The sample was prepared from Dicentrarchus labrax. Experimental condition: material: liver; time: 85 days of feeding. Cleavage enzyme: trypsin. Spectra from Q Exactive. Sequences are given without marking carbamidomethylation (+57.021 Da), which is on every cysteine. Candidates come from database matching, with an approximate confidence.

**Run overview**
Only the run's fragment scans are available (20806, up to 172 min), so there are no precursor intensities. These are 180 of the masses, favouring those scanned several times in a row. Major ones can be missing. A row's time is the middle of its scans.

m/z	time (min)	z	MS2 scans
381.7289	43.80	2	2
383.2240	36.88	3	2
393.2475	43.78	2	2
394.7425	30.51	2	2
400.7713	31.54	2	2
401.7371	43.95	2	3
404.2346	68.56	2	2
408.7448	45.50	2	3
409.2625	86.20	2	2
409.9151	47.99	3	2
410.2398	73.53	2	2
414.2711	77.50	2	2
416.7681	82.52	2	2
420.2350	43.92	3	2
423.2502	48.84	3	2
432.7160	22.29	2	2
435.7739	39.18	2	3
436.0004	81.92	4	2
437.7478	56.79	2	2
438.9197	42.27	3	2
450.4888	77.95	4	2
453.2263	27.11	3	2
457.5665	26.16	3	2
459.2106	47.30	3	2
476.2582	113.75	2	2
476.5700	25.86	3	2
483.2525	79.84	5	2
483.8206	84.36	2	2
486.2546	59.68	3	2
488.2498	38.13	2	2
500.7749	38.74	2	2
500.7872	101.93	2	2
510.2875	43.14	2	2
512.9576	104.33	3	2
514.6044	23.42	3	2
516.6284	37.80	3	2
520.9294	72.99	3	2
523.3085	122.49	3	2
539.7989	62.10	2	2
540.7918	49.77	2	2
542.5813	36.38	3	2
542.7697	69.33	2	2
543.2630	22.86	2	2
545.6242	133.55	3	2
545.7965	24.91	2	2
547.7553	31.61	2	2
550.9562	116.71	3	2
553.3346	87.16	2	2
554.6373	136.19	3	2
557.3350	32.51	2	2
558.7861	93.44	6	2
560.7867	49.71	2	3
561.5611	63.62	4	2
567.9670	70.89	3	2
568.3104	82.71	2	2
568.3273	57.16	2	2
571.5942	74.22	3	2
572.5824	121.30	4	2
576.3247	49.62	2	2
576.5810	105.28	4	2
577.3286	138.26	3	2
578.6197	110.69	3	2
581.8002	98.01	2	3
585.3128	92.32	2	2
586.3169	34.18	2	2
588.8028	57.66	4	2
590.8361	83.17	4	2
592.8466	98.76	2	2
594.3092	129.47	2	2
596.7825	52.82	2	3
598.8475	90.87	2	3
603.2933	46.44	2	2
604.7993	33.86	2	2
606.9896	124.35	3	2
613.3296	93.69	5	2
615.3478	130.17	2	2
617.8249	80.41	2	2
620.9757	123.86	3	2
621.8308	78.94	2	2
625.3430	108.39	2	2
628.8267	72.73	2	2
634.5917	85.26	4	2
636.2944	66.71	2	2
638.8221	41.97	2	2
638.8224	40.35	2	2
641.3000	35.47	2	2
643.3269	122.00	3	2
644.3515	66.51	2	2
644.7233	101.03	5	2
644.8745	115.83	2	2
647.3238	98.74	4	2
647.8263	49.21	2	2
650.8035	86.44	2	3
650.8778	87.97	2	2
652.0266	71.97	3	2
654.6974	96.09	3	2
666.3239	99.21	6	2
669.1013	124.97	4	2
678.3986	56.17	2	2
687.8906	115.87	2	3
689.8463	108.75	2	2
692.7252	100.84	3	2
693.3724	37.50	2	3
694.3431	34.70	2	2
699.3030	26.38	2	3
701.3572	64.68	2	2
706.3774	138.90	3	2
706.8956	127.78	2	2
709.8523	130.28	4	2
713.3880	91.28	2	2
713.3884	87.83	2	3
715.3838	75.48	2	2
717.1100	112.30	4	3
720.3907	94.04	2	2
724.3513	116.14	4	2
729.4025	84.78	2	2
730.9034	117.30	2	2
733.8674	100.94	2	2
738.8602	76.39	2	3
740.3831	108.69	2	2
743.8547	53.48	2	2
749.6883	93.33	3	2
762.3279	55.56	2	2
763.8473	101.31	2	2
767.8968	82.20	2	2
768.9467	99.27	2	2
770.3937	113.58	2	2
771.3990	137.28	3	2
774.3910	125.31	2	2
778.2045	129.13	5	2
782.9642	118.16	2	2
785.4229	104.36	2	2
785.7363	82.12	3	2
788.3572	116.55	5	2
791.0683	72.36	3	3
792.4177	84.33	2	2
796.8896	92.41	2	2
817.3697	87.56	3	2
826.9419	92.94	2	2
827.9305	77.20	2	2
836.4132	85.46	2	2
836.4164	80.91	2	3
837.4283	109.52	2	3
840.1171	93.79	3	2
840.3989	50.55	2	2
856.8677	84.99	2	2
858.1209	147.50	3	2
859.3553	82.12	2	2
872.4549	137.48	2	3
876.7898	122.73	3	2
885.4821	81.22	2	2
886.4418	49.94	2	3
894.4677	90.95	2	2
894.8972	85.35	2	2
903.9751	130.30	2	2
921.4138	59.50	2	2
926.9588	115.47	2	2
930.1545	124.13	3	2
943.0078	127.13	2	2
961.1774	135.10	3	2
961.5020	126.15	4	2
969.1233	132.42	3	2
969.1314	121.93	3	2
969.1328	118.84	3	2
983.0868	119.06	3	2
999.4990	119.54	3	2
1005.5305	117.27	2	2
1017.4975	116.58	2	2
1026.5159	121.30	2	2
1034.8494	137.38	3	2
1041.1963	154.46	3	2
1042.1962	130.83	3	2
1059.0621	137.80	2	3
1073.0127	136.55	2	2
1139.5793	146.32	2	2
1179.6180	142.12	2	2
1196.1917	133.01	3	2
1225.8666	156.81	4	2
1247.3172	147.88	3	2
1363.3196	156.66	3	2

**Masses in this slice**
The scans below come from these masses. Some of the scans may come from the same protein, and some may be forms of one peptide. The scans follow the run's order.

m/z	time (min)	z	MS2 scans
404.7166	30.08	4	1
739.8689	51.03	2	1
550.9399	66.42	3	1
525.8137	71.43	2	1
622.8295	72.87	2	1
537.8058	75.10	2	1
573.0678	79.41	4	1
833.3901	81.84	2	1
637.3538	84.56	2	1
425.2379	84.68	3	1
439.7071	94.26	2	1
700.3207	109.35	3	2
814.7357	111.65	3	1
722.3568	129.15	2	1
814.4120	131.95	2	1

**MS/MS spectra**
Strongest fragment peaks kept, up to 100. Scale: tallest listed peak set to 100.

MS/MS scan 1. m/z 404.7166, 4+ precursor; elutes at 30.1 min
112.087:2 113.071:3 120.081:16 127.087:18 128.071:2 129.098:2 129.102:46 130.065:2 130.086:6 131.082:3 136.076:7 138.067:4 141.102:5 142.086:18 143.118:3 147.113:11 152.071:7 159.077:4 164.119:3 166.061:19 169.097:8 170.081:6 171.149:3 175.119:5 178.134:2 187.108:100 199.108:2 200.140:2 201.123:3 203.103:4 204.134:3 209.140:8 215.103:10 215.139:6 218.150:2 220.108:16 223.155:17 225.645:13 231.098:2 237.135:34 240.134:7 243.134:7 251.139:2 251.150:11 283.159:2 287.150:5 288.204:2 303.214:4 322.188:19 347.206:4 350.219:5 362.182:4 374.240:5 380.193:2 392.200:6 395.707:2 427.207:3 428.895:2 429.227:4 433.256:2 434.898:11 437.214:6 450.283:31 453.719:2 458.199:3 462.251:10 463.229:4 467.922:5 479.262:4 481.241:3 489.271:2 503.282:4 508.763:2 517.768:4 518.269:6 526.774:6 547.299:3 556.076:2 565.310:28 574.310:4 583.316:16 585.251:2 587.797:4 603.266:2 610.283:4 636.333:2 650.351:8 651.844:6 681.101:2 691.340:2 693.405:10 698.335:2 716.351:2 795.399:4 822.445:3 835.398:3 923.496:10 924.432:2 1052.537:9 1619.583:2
Rank 1: DVVHIETEKDFRK
Confidence in the match: 99%
Alternative assignments: none in contention
Protein: Protein disulfide-isomerase A5 (pdia5, A0A8C4E663)
Ion assignments: 112.087: immonium R-NH3; 120.081: immonium F; 129.102: y1-H2O; 130.086: y1-NH3; 147.113: y1; 187.108: a2; 203.103: internal-ET-CO; 209.140: internal-VH-CO; 215.103: b2; 215.139: internal-IE-CO; 223.155: internal-HI-CO; 225.645: y3^2; 231.098: internal-ET; 237.135: internal-VH; 243.134: internal-IE; 251.150: internal-HI; 283.159: y4^2; 303.214: y2; 347.206: y5^2; 350.219: internal-VHI; 362.182: internal-HIE-H2O; 380.193: internal-HIE; 433.256: y3-NH3; 434.898: y10^3; 450.283: y3; 462.251: y7^2; 467.922: y11^3; 479.262: internal-VHIE; 481.241: internal-HIET; 526.774: y8^2; 547.299: y4-H2O; 565.310: y4; 574.310: y9-H2O^2; 583.316: y9^2; 651.844: y10^2; 693.405: y5; 822.445: y6; 923.496: y7; 1052.537: y8

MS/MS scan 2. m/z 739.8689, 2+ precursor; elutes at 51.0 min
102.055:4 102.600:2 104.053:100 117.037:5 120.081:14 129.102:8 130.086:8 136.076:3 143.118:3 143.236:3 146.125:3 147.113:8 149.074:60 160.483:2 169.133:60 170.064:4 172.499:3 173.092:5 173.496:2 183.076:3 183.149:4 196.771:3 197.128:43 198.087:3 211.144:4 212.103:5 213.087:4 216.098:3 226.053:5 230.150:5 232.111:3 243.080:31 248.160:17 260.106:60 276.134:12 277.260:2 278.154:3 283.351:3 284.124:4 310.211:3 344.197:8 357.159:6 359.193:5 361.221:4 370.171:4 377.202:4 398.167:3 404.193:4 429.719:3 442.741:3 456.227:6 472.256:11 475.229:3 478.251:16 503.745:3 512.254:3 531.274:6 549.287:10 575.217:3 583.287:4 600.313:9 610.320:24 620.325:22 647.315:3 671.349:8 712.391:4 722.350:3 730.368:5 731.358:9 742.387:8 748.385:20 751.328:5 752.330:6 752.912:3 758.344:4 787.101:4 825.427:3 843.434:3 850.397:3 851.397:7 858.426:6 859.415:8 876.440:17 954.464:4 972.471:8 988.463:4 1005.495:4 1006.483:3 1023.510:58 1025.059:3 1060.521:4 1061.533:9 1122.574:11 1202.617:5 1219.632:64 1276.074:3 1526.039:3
Rank 1: MQPVFQQAATETK
Confidence in the match: 99%
Alternative assignments: none in contention
Protein: Protein disulfide-isomerase A5 (pdia5, A0A8C4E663)
Ion assignments: 102.055: immonium E; 104.053: immonium M; 120.081: immonium F; 129.102: y1-H2O; 130.086: y1-NH3; 147.113: y1; 169.133: internal-PV-CO; 173.092: internal-AT; 197.128: internal-PV; 230.150: y2-H2O; 232.111: a2; 243.080: b2-NH3; 248.160: y2; 260.106: b2; 276.134: internal-FQ; 344.197: internal-PVF; 357.159: b3; 359.193: y3-H2O; 377.202: y3; 404.193: internal-FQQ; 429.719: y8-H2O^2; 456.227: b4; 472.256: internal-QPVF; 475.229: internal-FQQA; 478.251: y4; 503.745: y9-NH3^2; 512.254: y9^2; 531.274: y5-H2O; 549.287: y5; 600.313: internal-PVFQQ; 610.320: y11^2; 620.325: y6; 671.349: internal-PVFQQA; 730.368: y7-H2O; 731.358: b6; 748.385: y7; 858.426: y8-H2O; 859.415: b7; 876.440: y8; 1005.495: y9-H2O; 1006.483: y9-NH3; 1023.510: y9; 1122.574: y10; 1219.632: y11

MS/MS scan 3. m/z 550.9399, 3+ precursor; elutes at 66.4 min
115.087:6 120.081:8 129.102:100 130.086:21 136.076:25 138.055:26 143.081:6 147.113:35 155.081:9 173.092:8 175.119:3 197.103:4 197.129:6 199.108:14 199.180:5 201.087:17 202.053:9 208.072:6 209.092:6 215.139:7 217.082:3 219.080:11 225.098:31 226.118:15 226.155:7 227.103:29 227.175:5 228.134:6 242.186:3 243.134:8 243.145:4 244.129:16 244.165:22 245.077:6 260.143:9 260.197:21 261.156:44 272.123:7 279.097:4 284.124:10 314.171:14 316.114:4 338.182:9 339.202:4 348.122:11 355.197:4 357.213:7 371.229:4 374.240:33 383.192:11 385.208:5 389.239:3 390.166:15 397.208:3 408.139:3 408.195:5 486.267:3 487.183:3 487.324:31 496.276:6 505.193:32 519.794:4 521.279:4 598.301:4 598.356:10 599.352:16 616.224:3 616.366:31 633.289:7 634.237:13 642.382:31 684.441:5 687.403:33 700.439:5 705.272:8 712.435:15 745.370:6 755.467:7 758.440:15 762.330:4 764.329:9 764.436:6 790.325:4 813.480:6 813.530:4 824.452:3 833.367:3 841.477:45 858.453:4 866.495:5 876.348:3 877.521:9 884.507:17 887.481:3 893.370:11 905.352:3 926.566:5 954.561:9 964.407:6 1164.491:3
Rank 1: MKPEYDEAAEILNK
Confidence in the match: 99%
Alternative assignments: none in contention
Protein: Protein disulfide-isomerase A5 (pdia5, A0A8C4E663)
Ion assignments: 129.102: y1-H2O; 130.086: y1-NH3; 136.076: immonium Y; 147.113: y1; 243.145: y2-H2O; 244.129: y2-NH3; 244.165: y4^2; 260.143: b2; 261.156: y2; 272.123: internal-EAA; 314.171: internal-AEI; 316.114: internal-DEA; 355.197: internal-KPE; 357.213: y3-NH3; 374.240: y3; 385.208: internal-AAEI; 390.166: internal-PEY; 408.139: internal-EYD; 487.324: y4; 505.193: internal-PEYD; 598.356: y5-H2O; 616.366: y5; 634.237: internal-PEYDE; 687.403: y6; 705.272: internal-PEYDEA; 758.440: y7; 764.329: b6; 876.348: b7-NH3; 887.481: y8; 893.370: b7; 964.407: b8; 1164.491: b10
Likely interfering peptide: AM[+15.9949]ELPADVIK (2+), giving 219.080: b2; 260.197: y2; 348.122: b3; 642.382: y6; 755.467: y7; 884.507: y8

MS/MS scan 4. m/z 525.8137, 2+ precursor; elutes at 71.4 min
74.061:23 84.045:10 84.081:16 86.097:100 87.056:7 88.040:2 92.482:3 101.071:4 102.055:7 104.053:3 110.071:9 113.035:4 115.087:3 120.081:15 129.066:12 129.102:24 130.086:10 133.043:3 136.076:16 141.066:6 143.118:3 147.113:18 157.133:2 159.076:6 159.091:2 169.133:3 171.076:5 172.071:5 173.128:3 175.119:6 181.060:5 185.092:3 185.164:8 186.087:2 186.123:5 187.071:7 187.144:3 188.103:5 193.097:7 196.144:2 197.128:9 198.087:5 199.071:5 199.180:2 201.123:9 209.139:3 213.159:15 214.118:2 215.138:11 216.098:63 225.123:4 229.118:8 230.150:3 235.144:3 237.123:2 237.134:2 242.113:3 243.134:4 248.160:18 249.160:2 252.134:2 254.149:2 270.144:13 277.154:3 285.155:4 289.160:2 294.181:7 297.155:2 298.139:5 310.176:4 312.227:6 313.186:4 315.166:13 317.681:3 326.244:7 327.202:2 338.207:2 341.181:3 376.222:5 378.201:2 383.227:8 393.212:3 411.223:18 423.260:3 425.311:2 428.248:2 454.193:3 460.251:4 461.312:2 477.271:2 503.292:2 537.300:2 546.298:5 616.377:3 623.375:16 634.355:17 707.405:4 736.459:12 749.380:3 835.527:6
Rank 1: TNVLVLYTK
Confidence in the match: 99%
Alternative assignments: none in contention
Protein: Protein disulfide-isomerase A5 (pdia5, A0A8C4E663)
Ion assignments: 74.061: a1; 84.081: immonium K-NH3; 86.097: immonium L/I; 87.056: immonium N; 129.102: y1-H2O; 130.086: y1-NH3; 136.076: immonium Y; 147.113: y1; 185.164: internal-VL-CO; 186.123: internal-NV-CO; 188.103: a2; 198.087: b2-H2O; 199.071: b2-NH3; 213.159: internal-VL; 214.118: internal-NV; 216.098: b2; 230.150: y2-H2O; 248.160: y2; 249.160: internal-LY-CO; 277.154: internal-LY; 297.155: b3-H2O; 298.139: b3-NH3; 312.227: internal-VLV; 315.166: b3; 326.244: internal-LVL; 327.202: internal-NVL; 376.222: internal-VLY; 378.201: internal-LYT; 393.212: y3-H2O; 411.223: y3; 425.311: internal-VLVL; 428.248: b4; 477.271: internal-VLYT; 623.375: y5; 736.459: y6; 835.527: y7

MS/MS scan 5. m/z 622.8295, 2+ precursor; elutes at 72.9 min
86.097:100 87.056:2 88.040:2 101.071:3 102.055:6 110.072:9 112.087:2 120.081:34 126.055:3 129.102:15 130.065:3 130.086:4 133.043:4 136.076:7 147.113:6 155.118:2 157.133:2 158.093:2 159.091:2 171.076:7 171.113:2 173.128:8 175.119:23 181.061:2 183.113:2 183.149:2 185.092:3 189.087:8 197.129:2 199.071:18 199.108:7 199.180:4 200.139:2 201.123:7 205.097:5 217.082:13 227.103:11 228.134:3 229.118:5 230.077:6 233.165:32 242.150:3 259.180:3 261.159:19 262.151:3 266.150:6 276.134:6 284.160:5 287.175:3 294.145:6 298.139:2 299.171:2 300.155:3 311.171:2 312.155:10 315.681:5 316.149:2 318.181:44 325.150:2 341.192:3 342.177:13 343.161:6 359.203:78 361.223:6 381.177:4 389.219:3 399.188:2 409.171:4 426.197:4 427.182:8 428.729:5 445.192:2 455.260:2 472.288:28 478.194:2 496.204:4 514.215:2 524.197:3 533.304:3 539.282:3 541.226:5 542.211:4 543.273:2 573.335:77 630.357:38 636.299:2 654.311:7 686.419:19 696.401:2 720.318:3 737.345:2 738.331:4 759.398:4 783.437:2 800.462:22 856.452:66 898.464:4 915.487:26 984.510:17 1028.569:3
Rank 1: ESIDNLTIPSR
Confidence in the match: 99%
Alternative assignments: none in contention
Protein: Isoleucine--tRNA ligase, cytoplasmic (iars1, A0A8C4EP23)
Ion assignments: 86.097: immonium L/I; 87.056: immonium N; 88.040: immonium D; 102.055: a1; 112.087: immonium R-NH3; 158.093: y1-NH3; 173.128: internal-SI-CO; 175.119: y1; 183.113: internal-SI-H2O; 185.092: internal-PS; 189.087: a2; 199.071: b2-H2O; 200.139: internal-NL-CO; 201.123: internal-SI; 217.082: b2; 228.134: internal-NL; 229.118: internal-ID; 230.077: internal-DN; 262.151: y2; 298.139: internal-SID-H2O; 312.155: b3-H2O; 316.149: internal-SID; 341.192: y3-H2O; 342.177: y3-NH3; 343.161: internal-IDN; 359.203: y3; 427.182: b4-H2O; 445.192: b4; 455.260: y4-NH3; 472.288: y4; 541.226: b5-H2O; 542.211: b5-NH3; 573.335: y5; 654.311: b6-H2O; 686.419: y6; 783.437: y7-NH3; 800.462: y7; 898.464: y8-NH3; 915.487: y8; 1028.569: y9

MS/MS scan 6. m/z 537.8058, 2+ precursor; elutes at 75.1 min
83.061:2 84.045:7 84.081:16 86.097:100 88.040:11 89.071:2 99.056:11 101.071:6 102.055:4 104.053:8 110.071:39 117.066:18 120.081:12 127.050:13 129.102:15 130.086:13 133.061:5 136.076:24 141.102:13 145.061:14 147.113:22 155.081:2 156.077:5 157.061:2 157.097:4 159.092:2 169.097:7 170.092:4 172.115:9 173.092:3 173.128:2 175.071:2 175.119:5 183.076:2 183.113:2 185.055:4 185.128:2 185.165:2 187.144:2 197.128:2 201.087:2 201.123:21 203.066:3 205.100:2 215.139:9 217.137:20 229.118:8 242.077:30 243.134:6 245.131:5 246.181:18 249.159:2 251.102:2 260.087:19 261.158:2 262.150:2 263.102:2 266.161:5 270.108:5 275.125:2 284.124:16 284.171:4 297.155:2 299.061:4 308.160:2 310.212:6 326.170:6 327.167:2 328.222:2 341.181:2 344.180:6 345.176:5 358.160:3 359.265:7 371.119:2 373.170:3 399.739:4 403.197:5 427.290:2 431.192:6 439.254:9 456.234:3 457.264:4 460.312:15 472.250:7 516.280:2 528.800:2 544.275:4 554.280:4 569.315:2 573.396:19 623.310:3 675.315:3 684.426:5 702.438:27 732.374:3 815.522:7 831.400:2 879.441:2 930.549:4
Rank 1: GSDLELTIVK
Confidence in the match: 99%
Alternative assignments: none in contention
Protein: Isoleucine--tRNA ligase, cytoplasmic (iars1, A0A8C4EP23)
Ion assignments: 84.045: immonium E-H2O; 84.081: immonium K-NH3; 86.097: immonium L/I; 88.040: immonium D; 102.055: immonium E; 117.066: a2; 127.050: b2-H2O; 129.102: y1-H2O; 130.086: y1-NH3; 145.061: b2; 147.113: y1; 175.071: internal-SD-CO; 185.055: internal-SD-H2O; 187.144: internal-LT-CO; 197.128: internal-LT-H2O; 201.123: internal-DL-CO; 203.066: internal-SD; 215.139: internal-LT; 229.118: internal-DL; 242.077: b3-H2O; 243.134: internal-LE; 246.181: y2; 260.087: b3; 310.212: internal-LTI-H2O; 326.170: internal-ELT-H2O; 328.222: internal-LTI; 344.180: internal-ELT; 345.176: a4; 358.160: internal-DLE; 359.265: y3; 373.170: b4; 427.290: internal-LTIV; 457.264: y8-NH3^2; 460.312: y4; 528.800: p-H2O^2; 573.396: y5; 684.426: y6-H2O; 702.438: y6; 815.522: y7; 930.549: y8

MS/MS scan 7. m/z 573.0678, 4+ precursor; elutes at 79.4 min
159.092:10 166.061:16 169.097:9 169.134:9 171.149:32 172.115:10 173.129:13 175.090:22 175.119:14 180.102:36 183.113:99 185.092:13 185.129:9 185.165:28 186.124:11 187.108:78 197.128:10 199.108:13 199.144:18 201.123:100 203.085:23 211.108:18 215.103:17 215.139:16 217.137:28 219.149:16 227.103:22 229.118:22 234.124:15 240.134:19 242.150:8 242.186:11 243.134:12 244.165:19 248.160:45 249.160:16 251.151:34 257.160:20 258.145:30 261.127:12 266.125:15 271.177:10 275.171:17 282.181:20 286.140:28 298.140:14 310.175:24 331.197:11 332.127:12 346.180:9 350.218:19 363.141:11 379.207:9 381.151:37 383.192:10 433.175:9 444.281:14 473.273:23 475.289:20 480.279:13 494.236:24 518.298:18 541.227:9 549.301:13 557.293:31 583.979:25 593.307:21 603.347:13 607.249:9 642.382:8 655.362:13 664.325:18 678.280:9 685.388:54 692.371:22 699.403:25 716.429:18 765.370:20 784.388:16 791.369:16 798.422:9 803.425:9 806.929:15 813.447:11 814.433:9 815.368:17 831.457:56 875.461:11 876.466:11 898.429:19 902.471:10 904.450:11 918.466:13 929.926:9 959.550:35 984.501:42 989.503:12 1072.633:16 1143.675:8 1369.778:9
Rank 1: EVVVIHQDPEALKDIQSLQK
Confidence in the match: 99%
Alternative assignments: none in contention
Protein: Isoleucine--tRNA ligase, cytoplasmic (iars1, A0A8C4EP23)
Ion assignments: 201.123: a2; 211.108: b2-H2O; 229.118: b2; 257.160: y2-H2O; 258.145: y2-NH3; 275.171: y2; 298.140: internal-PEA; 310.175: b3-H2O; 350.218: internal-VIH; 379.207: internal-IHQ; 381.151: internal-HQD; 475.289: y4; 480.279: y8^2; 494.236: internal-IHQD; 583.979: y15^3; 603.347: y5; 685.388: y12^2; 699.403: y6-NH3; 716.429: y6; 798.422: y14-NH3^2; 806.929: y14^2; 813.447: y7-H2O; 814.433: y7-NH3; 831.457: y7; 875.461: y15^2; 902.471: b8-H2O; 959.550: y8; 1072.633: y9; 1143.675: y10; 1369.778: y12

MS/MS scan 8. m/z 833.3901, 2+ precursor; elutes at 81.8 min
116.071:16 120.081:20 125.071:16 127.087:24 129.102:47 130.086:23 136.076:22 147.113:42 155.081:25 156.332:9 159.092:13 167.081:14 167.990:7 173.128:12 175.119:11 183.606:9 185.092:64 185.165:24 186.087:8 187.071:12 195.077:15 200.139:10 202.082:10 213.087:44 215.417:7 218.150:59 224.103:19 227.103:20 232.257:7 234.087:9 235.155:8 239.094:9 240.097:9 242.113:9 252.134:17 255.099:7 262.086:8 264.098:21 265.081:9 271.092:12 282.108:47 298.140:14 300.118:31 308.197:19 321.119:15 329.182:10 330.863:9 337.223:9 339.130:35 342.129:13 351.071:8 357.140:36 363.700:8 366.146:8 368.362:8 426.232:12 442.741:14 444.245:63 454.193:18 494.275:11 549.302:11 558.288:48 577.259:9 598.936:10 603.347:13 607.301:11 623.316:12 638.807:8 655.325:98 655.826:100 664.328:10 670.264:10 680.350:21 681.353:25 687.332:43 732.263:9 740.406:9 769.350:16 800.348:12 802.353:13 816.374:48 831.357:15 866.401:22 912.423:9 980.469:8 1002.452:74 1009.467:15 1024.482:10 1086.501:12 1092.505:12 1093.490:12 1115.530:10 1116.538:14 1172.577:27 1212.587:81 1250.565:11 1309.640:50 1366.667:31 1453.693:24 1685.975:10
Rank 1: DPSGPPLWEENPEAK
Confidence in the match: 99%
Alternative assignments: none in contention
Protein: Protein disulfide-isomerase A5 (pdia5, A0A8C4E663)
Ion assignments: 127.087: internal-GP-CO; 129.102: y1-H2O; 130.086: y1-NH3; 147.113: y1; 155.081: internal-GP; 159.092: immonium W; 185.092: a2; 195.077: b2-H2O; 200.139: y2-H2O; 213.087: b2; 218.150: y2; 224.103: internal-PSG-H2O; 227.103: internal-PE; 242.113: internal-PSG; 252.134: internal-GPP; 282.108: b3-H2O; 298.140: internal-PEA; 300.118: b3; 308.197: internal-PPL; 329.182: y3-H2O; 339.130: b4-H2O; 357.140: b4; 426.232: y4-H2O; 444.245: y4; 454.193: b5; 494.275: internal-PPLW; 549.302: internal-PSGPPL; 558.288: y5; 623.316: internal-PPLWE; 655.325: y11^2; 655.826: y11^2 iso1; 664.328: b7; 687.332: y6; 769.350: internal-PLWEEN; 816.374: y7; 1002.452: y8; 1115.530: y9; 1116.538: y9 iso1; 1212.587: y10; 1309.640: y11; 1366.667: y12; 1453.693: y13

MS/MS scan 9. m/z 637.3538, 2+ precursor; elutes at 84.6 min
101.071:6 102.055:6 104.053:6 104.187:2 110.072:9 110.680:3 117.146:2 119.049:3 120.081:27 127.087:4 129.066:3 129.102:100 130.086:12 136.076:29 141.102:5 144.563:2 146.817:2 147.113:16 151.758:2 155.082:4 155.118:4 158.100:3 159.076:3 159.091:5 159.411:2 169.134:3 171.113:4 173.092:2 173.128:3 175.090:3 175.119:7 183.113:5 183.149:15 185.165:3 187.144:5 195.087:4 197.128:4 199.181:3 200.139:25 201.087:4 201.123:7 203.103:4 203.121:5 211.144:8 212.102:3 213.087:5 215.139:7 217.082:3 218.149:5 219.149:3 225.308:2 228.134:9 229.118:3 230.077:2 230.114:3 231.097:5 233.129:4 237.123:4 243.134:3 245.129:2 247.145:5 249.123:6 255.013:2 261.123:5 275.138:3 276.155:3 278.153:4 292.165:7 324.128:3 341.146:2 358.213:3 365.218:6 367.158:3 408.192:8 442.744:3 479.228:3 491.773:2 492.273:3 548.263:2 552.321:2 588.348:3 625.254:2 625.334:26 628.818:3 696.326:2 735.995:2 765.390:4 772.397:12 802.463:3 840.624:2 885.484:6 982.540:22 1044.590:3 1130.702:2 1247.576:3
Rank 1: YKPLFPYFAK
Confidence in the match: 99%
Alternative assignments: none in contention
Protein: Isoleucine--tRNA ligase, cytoplasmic (iars1, A0A8C4EP23)
Ion assignments: 120.081: immonium F; 129.102: y1-H2O; 130.086: y1-NH3; 136.076: immonium Y; 147.113: y1; 200.139: y2-H2O; 201.123: y2-NH3; 218.149: y2; 275.138: b2-NH3; 292.165: b2; 358.213: internal-PLF; 365.218: y3; 408.192: internal-FPY; 479.228: internal-PYFA; 491.773: y8^2; 492.273: y8^2 iso1; 625.334: y5; 772.397: y6; 885.484: y7; 982.540: y8

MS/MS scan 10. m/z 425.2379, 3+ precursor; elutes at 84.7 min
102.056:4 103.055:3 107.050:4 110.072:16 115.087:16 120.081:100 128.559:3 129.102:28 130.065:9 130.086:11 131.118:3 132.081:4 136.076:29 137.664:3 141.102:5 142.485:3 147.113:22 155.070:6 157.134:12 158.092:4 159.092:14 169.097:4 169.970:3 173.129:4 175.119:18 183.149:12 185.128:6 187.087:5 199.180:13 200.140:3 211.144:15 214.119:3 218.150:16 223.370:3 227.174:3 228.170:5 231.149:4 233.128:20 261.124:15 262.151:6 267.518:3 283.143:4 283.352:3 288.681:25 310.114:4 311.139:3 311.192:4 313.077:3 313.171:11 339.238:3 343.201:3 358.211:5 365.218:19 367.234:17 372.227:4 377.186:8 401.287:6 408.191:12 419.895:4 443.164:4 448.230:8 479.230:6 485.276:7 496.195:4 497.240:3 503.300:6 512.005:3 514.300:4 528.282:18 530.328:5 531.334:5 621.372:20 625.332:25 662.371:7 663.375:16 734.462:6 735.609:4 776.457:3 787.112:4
Same neutral mass as scan 9, in a different charge state and at about the same time. Recurring here: that scan's y1, y2, y3 and y5.
Rank 1: YKPLFPYFAK
Confidence in the match: 99%
Alternative assignments: none in contention
Protein: Isoleucine--tRNA ligase, cytoplasmic (iars1, A0A8C4EP23)
Ion assignments: 120.081: immonium F; 129.102: y1-H2O; 130.086: y1-NH3; 136.076: immonium Y; 147.113: y1; 200.140: y2-H2O; 218.150: y2; 313.171: y5^2; 339.238: internal-KPL; 358.211: internal-PLF; 365.218: y3; 408.191: internal-FPY; 479.230: internal-PYFA; 485.276: b4-NH3; 528.282: y4; 625.332: y5

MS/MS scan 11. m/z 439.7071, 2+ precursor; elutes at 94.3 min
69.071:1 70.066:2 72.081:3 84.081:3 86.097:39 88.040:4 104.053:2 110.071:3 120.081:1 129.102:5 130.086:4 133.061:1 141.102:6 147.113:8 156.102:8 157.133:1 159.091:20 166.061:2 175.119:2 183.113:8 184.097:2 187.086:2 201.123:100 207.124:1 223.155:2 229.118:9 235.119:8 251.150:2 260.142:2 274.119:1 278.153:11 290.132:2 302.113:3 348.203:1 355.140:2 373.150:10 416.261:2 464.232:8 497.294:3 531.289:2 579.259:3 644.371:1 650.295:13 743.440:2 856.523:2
Rank 1: DIADWMK
Confidence in the match: 99%
Alternative assignments: none in contention
Protein: Protein disulfide-isomerase A5 (pdia5, A0A8C4E663)
Ion assignments: 84.081: immonium K-NH3; 86.097: immonium L/I; 88.040: a1; 104.053: immonium M; 129.102: y1-H2O; 130.086: y1-NH3; 147.113: y1; 159.091: immonium W; 201.123: a2; 229.118: b2; 260.142: y2-H2O; 274.119: internal-DW-CO; 278.153: y2; 290.132: y4^2; 302.113: internal-DW; 373.150: internal-ADW; 464.232: y3; 579.259: y4; 650.295: y5
Likely interfering peptide: LDPHLVLDQLR (3+), giving 175.119: y1; 416.261: y3; 531.289: y4; 644.371: y5; 743.440: y6; 856.523: y7

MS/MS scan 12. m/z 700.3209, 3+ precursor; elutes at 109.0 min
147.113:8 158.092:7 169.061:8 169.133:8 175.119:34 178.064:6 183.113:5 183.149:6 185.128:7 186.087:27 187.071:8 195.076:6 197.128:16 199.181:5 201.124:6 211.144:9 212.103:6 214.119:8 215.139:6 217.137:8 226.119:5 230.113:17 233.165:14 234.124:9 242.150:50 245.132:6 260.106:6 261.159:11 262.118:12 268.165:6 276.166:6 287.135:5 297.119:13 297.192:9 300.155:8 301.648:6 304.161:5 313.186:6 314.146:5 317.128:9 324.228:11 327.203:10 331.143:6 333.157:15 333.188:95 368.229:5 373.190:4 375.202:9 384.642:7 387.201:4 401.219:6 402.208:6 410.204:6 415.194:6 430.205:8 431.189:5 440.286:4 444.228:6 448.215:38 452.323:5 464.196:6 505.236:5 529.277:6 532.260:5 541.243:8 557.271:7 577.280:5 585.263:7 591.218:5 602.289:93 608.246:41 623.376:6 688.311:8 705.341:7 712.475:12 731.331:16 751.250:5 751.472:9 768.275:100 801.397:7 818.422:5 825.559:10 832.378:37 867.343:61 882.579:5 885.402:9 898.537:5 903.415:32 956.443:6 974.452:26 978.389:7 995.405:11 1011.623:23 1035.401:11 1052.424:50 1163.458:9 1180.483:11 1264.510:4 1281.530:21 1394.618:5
Rank 1: no confident match

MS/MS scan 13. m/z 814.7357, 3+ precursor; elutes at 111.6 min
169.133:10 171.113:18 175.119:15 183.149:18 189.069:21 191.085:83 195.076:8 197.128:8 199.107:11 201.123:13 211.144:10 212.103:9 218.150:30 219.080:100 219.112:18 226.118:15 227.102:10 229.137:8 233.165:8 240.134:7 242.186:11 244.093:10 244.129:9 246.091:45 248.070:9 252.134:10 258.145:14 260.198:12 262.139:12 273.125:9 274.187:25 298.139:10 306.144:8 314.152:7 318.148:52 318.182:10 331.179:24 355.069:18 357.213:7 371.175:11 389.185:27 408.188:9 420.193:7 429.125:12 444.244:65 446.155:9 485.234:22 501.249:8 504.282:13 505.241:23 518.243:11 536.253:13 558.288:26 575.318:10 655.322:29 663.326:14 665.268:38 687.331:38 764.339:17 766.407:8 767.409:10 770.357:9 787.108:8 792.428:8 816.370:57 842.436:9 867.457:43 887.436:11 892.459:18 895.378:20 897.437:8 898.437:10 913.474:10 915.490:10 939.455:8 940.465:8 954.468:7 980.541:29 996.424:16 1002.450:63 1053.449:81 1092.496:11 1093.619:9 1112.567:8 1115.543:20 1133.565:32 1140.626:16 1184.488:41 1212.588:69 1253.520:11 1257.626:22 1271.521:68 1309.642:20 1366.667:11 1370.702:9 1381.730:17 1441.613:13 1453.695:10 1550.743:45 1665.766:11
Compared with scan 8, the neutral mass is about 776.42 Da heavier. The peaks in common include that scan's y7, y8, y9, y10, y11, y11^2, y12 and y13. Shifted by that mass: that scan's b4 to 1133.565 (b11 here).
Rank 1: SMVAFLKDPSGPPLWEENPEAK
Confidence in the match: 99%
Alternative assignments: none in contention
Protein: Protein disulfide-isomerase A5 (pdia5, A0A8C4E663)
Ion assignments: 171.113: internal-VA; 183.149: internal-PL-CO; 191.085: a2; 199.107: internal-PE-CO; 201.123: y2-NH3; 211.144: internal-PL; 212.103: internal-NP; 218.150: y2; 219.080: b2; 219.112: internal-AF; 227.102: internal-PE; 242.186: internal-LK; 244.093: internal-EN; 244.129: internal-KD; 252.134: internal-GPP; 298.139: internal-PEA; 318.148: b3; 318.182: internal-VAF; 357.213: internal-LKD; 371.175: b4-H2O; 389.185: b4; 444.244: y4; 504.282: internal-FLKD; 518.243: b5-H2O; 536.253: b5; 558.288: y5; 655.322: y11^2; 687.331: y6; 816.370: y7; 892.459: b8; 897.437: y16^2; 1002.450: y8; 1112.567: y20^2; 1115.543: y9; 1133.565: b11; 1212.588: y10; 1309.642: y11; 1366.667: y12; 1453.695: y13; 1550.743: y14; 1665.766: y15
Likely interfering peptide: GMGLSMGTMVCGWDK (2+), giving 189.069: b2; 246.091: b3; 262.139: y2; 505.241: y4; 665.268: y5; 764.339: y6; 895.378: y7; 996.424: y8; 1053.449: y9; 1184.488: y10; 1271.521: y11

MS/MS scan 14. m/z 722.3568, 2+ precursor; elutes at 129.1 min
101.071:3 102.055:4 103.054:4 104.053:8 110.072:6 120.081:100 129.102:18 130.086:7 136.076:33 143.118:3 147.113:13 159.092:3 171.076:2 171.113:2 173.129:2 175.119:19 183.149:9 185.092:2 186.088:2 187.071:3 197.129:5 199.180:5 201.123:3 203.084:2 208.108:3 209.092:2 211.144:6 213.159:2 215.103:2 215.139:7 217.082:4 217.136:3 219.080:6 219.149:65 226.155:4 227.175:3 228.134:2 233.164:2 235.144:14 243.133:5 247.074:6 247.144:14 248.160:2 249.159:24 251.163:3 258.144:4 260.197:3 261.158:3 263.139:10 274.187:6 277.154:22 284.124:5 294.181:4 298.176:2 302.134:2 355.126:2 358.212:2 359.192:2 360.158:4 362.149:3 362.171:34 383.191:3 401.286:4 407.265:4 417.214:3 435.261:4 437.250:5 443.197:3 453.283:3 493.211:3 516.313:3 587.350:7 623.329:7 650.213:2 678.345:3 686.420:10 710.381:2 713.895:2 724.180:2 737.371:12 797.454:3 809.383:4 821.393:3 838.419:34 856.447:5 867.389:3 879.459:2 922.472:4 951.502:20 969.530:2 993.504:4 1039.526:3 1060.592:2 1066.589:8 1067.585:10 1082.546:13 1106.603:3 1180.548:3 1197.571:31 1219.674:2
Rank 1: FVDMLTNWYVR
Confidence in the match: 99%
Alternative assignments: none in contention
Protein: Isoleucine--tRNA ligase, cytoplasmic (iars1, A0A8C4EP23)
Ion assignments: 104.053: immonium M; 120.081: immonium F; 136.076: immonium Y; 159.092: immonium W; 175.119: y1; 197.129: internal-LT-H2O; 215.103: internal-VD; 215.139: internal-LT; 219.080: internal-DM-CO; 219.149: a2; 235.144: internal-YV-CO; 247.074: internal-DM; 247.144: b2; 263.139: internal-YV; 274.187: y2; 360.158: internal-DML; 362.171: b3; 437.250: y3; 493.211: b4; 623.329: y4; 737.371: y5; 838.419: y6; 951.502: y7; 1082.546: y8; 1180.548: y9-NH3; 1197.571: y9

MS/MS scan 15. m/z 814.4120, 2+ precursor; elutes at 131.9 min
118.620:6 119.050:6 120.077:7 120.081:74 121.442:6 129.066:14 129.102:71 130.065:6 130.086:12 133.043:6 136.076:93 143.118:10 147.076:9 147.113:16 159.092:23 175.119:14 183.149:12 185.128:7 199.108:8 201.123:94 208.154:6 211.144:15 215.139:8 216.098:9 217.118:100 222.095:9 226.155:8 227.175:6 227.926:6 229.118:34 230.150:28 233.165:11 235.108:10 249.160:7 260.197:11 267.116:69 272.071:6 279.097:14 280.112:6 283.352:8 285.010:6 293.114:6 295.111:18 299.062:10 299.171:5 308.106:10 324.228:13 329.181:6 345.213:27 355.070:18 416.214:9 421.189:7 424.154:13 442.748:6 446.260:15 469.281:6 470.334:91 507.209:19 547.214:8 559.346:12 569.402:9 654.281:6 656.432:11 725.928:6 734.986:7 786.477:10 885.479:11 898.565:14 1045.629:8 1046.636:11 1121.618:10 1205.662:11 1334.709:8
Rank 1: DLYDFSSQLLTKPT
Confidence in the match: 99%
Alternative assignments: none in contention
Protein: WD repeat-containing protein 18 (A0A8P4G2H6)
Ion assignments: 120.081: immonium F; 136.076: immonium Y; 199.108: y2-H2O; 201.123: a2; 217.118: y2; 229.118: b2; 329.181: internal-SQL; 345.213: y3; 416.214: internal-SSQL; 446.260: y4; 507.209: b4; 559.346: y5; 654.281: b5; 1121.618: y10

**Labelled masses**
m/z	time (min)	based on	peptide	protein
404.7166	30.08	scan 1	DVVHIETEKDFRK	pdia5
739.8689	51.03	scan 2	MQPVFQQAATETK	pdia5
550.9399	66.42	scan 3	MKPEYDEAAEILNK	pdia5
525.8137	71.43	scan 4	TNVLVLYTK	pdia5
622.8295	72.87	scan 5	ESIDNLTIPSR	iars1
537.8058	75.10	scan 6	GSDLELTIVK	iars1
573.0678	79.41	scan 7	EVVVIHQDPEALKDIQSLQK	iars1
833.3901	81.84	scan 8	DPSGPPLWEENPEAK	pdia5
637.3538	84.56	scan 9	YKPLFPYFAK	iars1
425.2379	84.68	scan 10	YKPLFPYFAK	iars1
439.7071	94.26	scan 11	DIADWMK	pdia5
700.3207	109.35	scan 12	not assigned	-
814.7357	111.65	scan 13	SMVAFLKDPSGPPLWEENPEAK	pdia5
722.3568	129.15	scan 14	FVDMLTNWYVR	iars1
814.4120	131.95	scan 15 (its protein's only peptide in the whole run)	DLYDFSSQLLTKPT	WD repeat-containing protein 18 (A0A8P4G2H6) (rests on one peptide)

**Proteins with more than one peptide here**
- Scans 1, 2, 3, 4, 8, 11 and 13: 7 peptides of Protein disulfide-isomerase A5 (pdia5, A0A8C4E663). These scans cover residues 55-63, 138-172, 196-208, 259-265 and 319-332 of its 528 residues.
- Scans 5, 6, 7, 9, 10 and 14: 5 peptides of Isoleucine--tRNA ligase, cytoplasmic (iars1, A0A8C4EP23). These scans cover residues 285-294, 497-507, 722-732, 845-864 and 1058-1067 of its 1223 residues.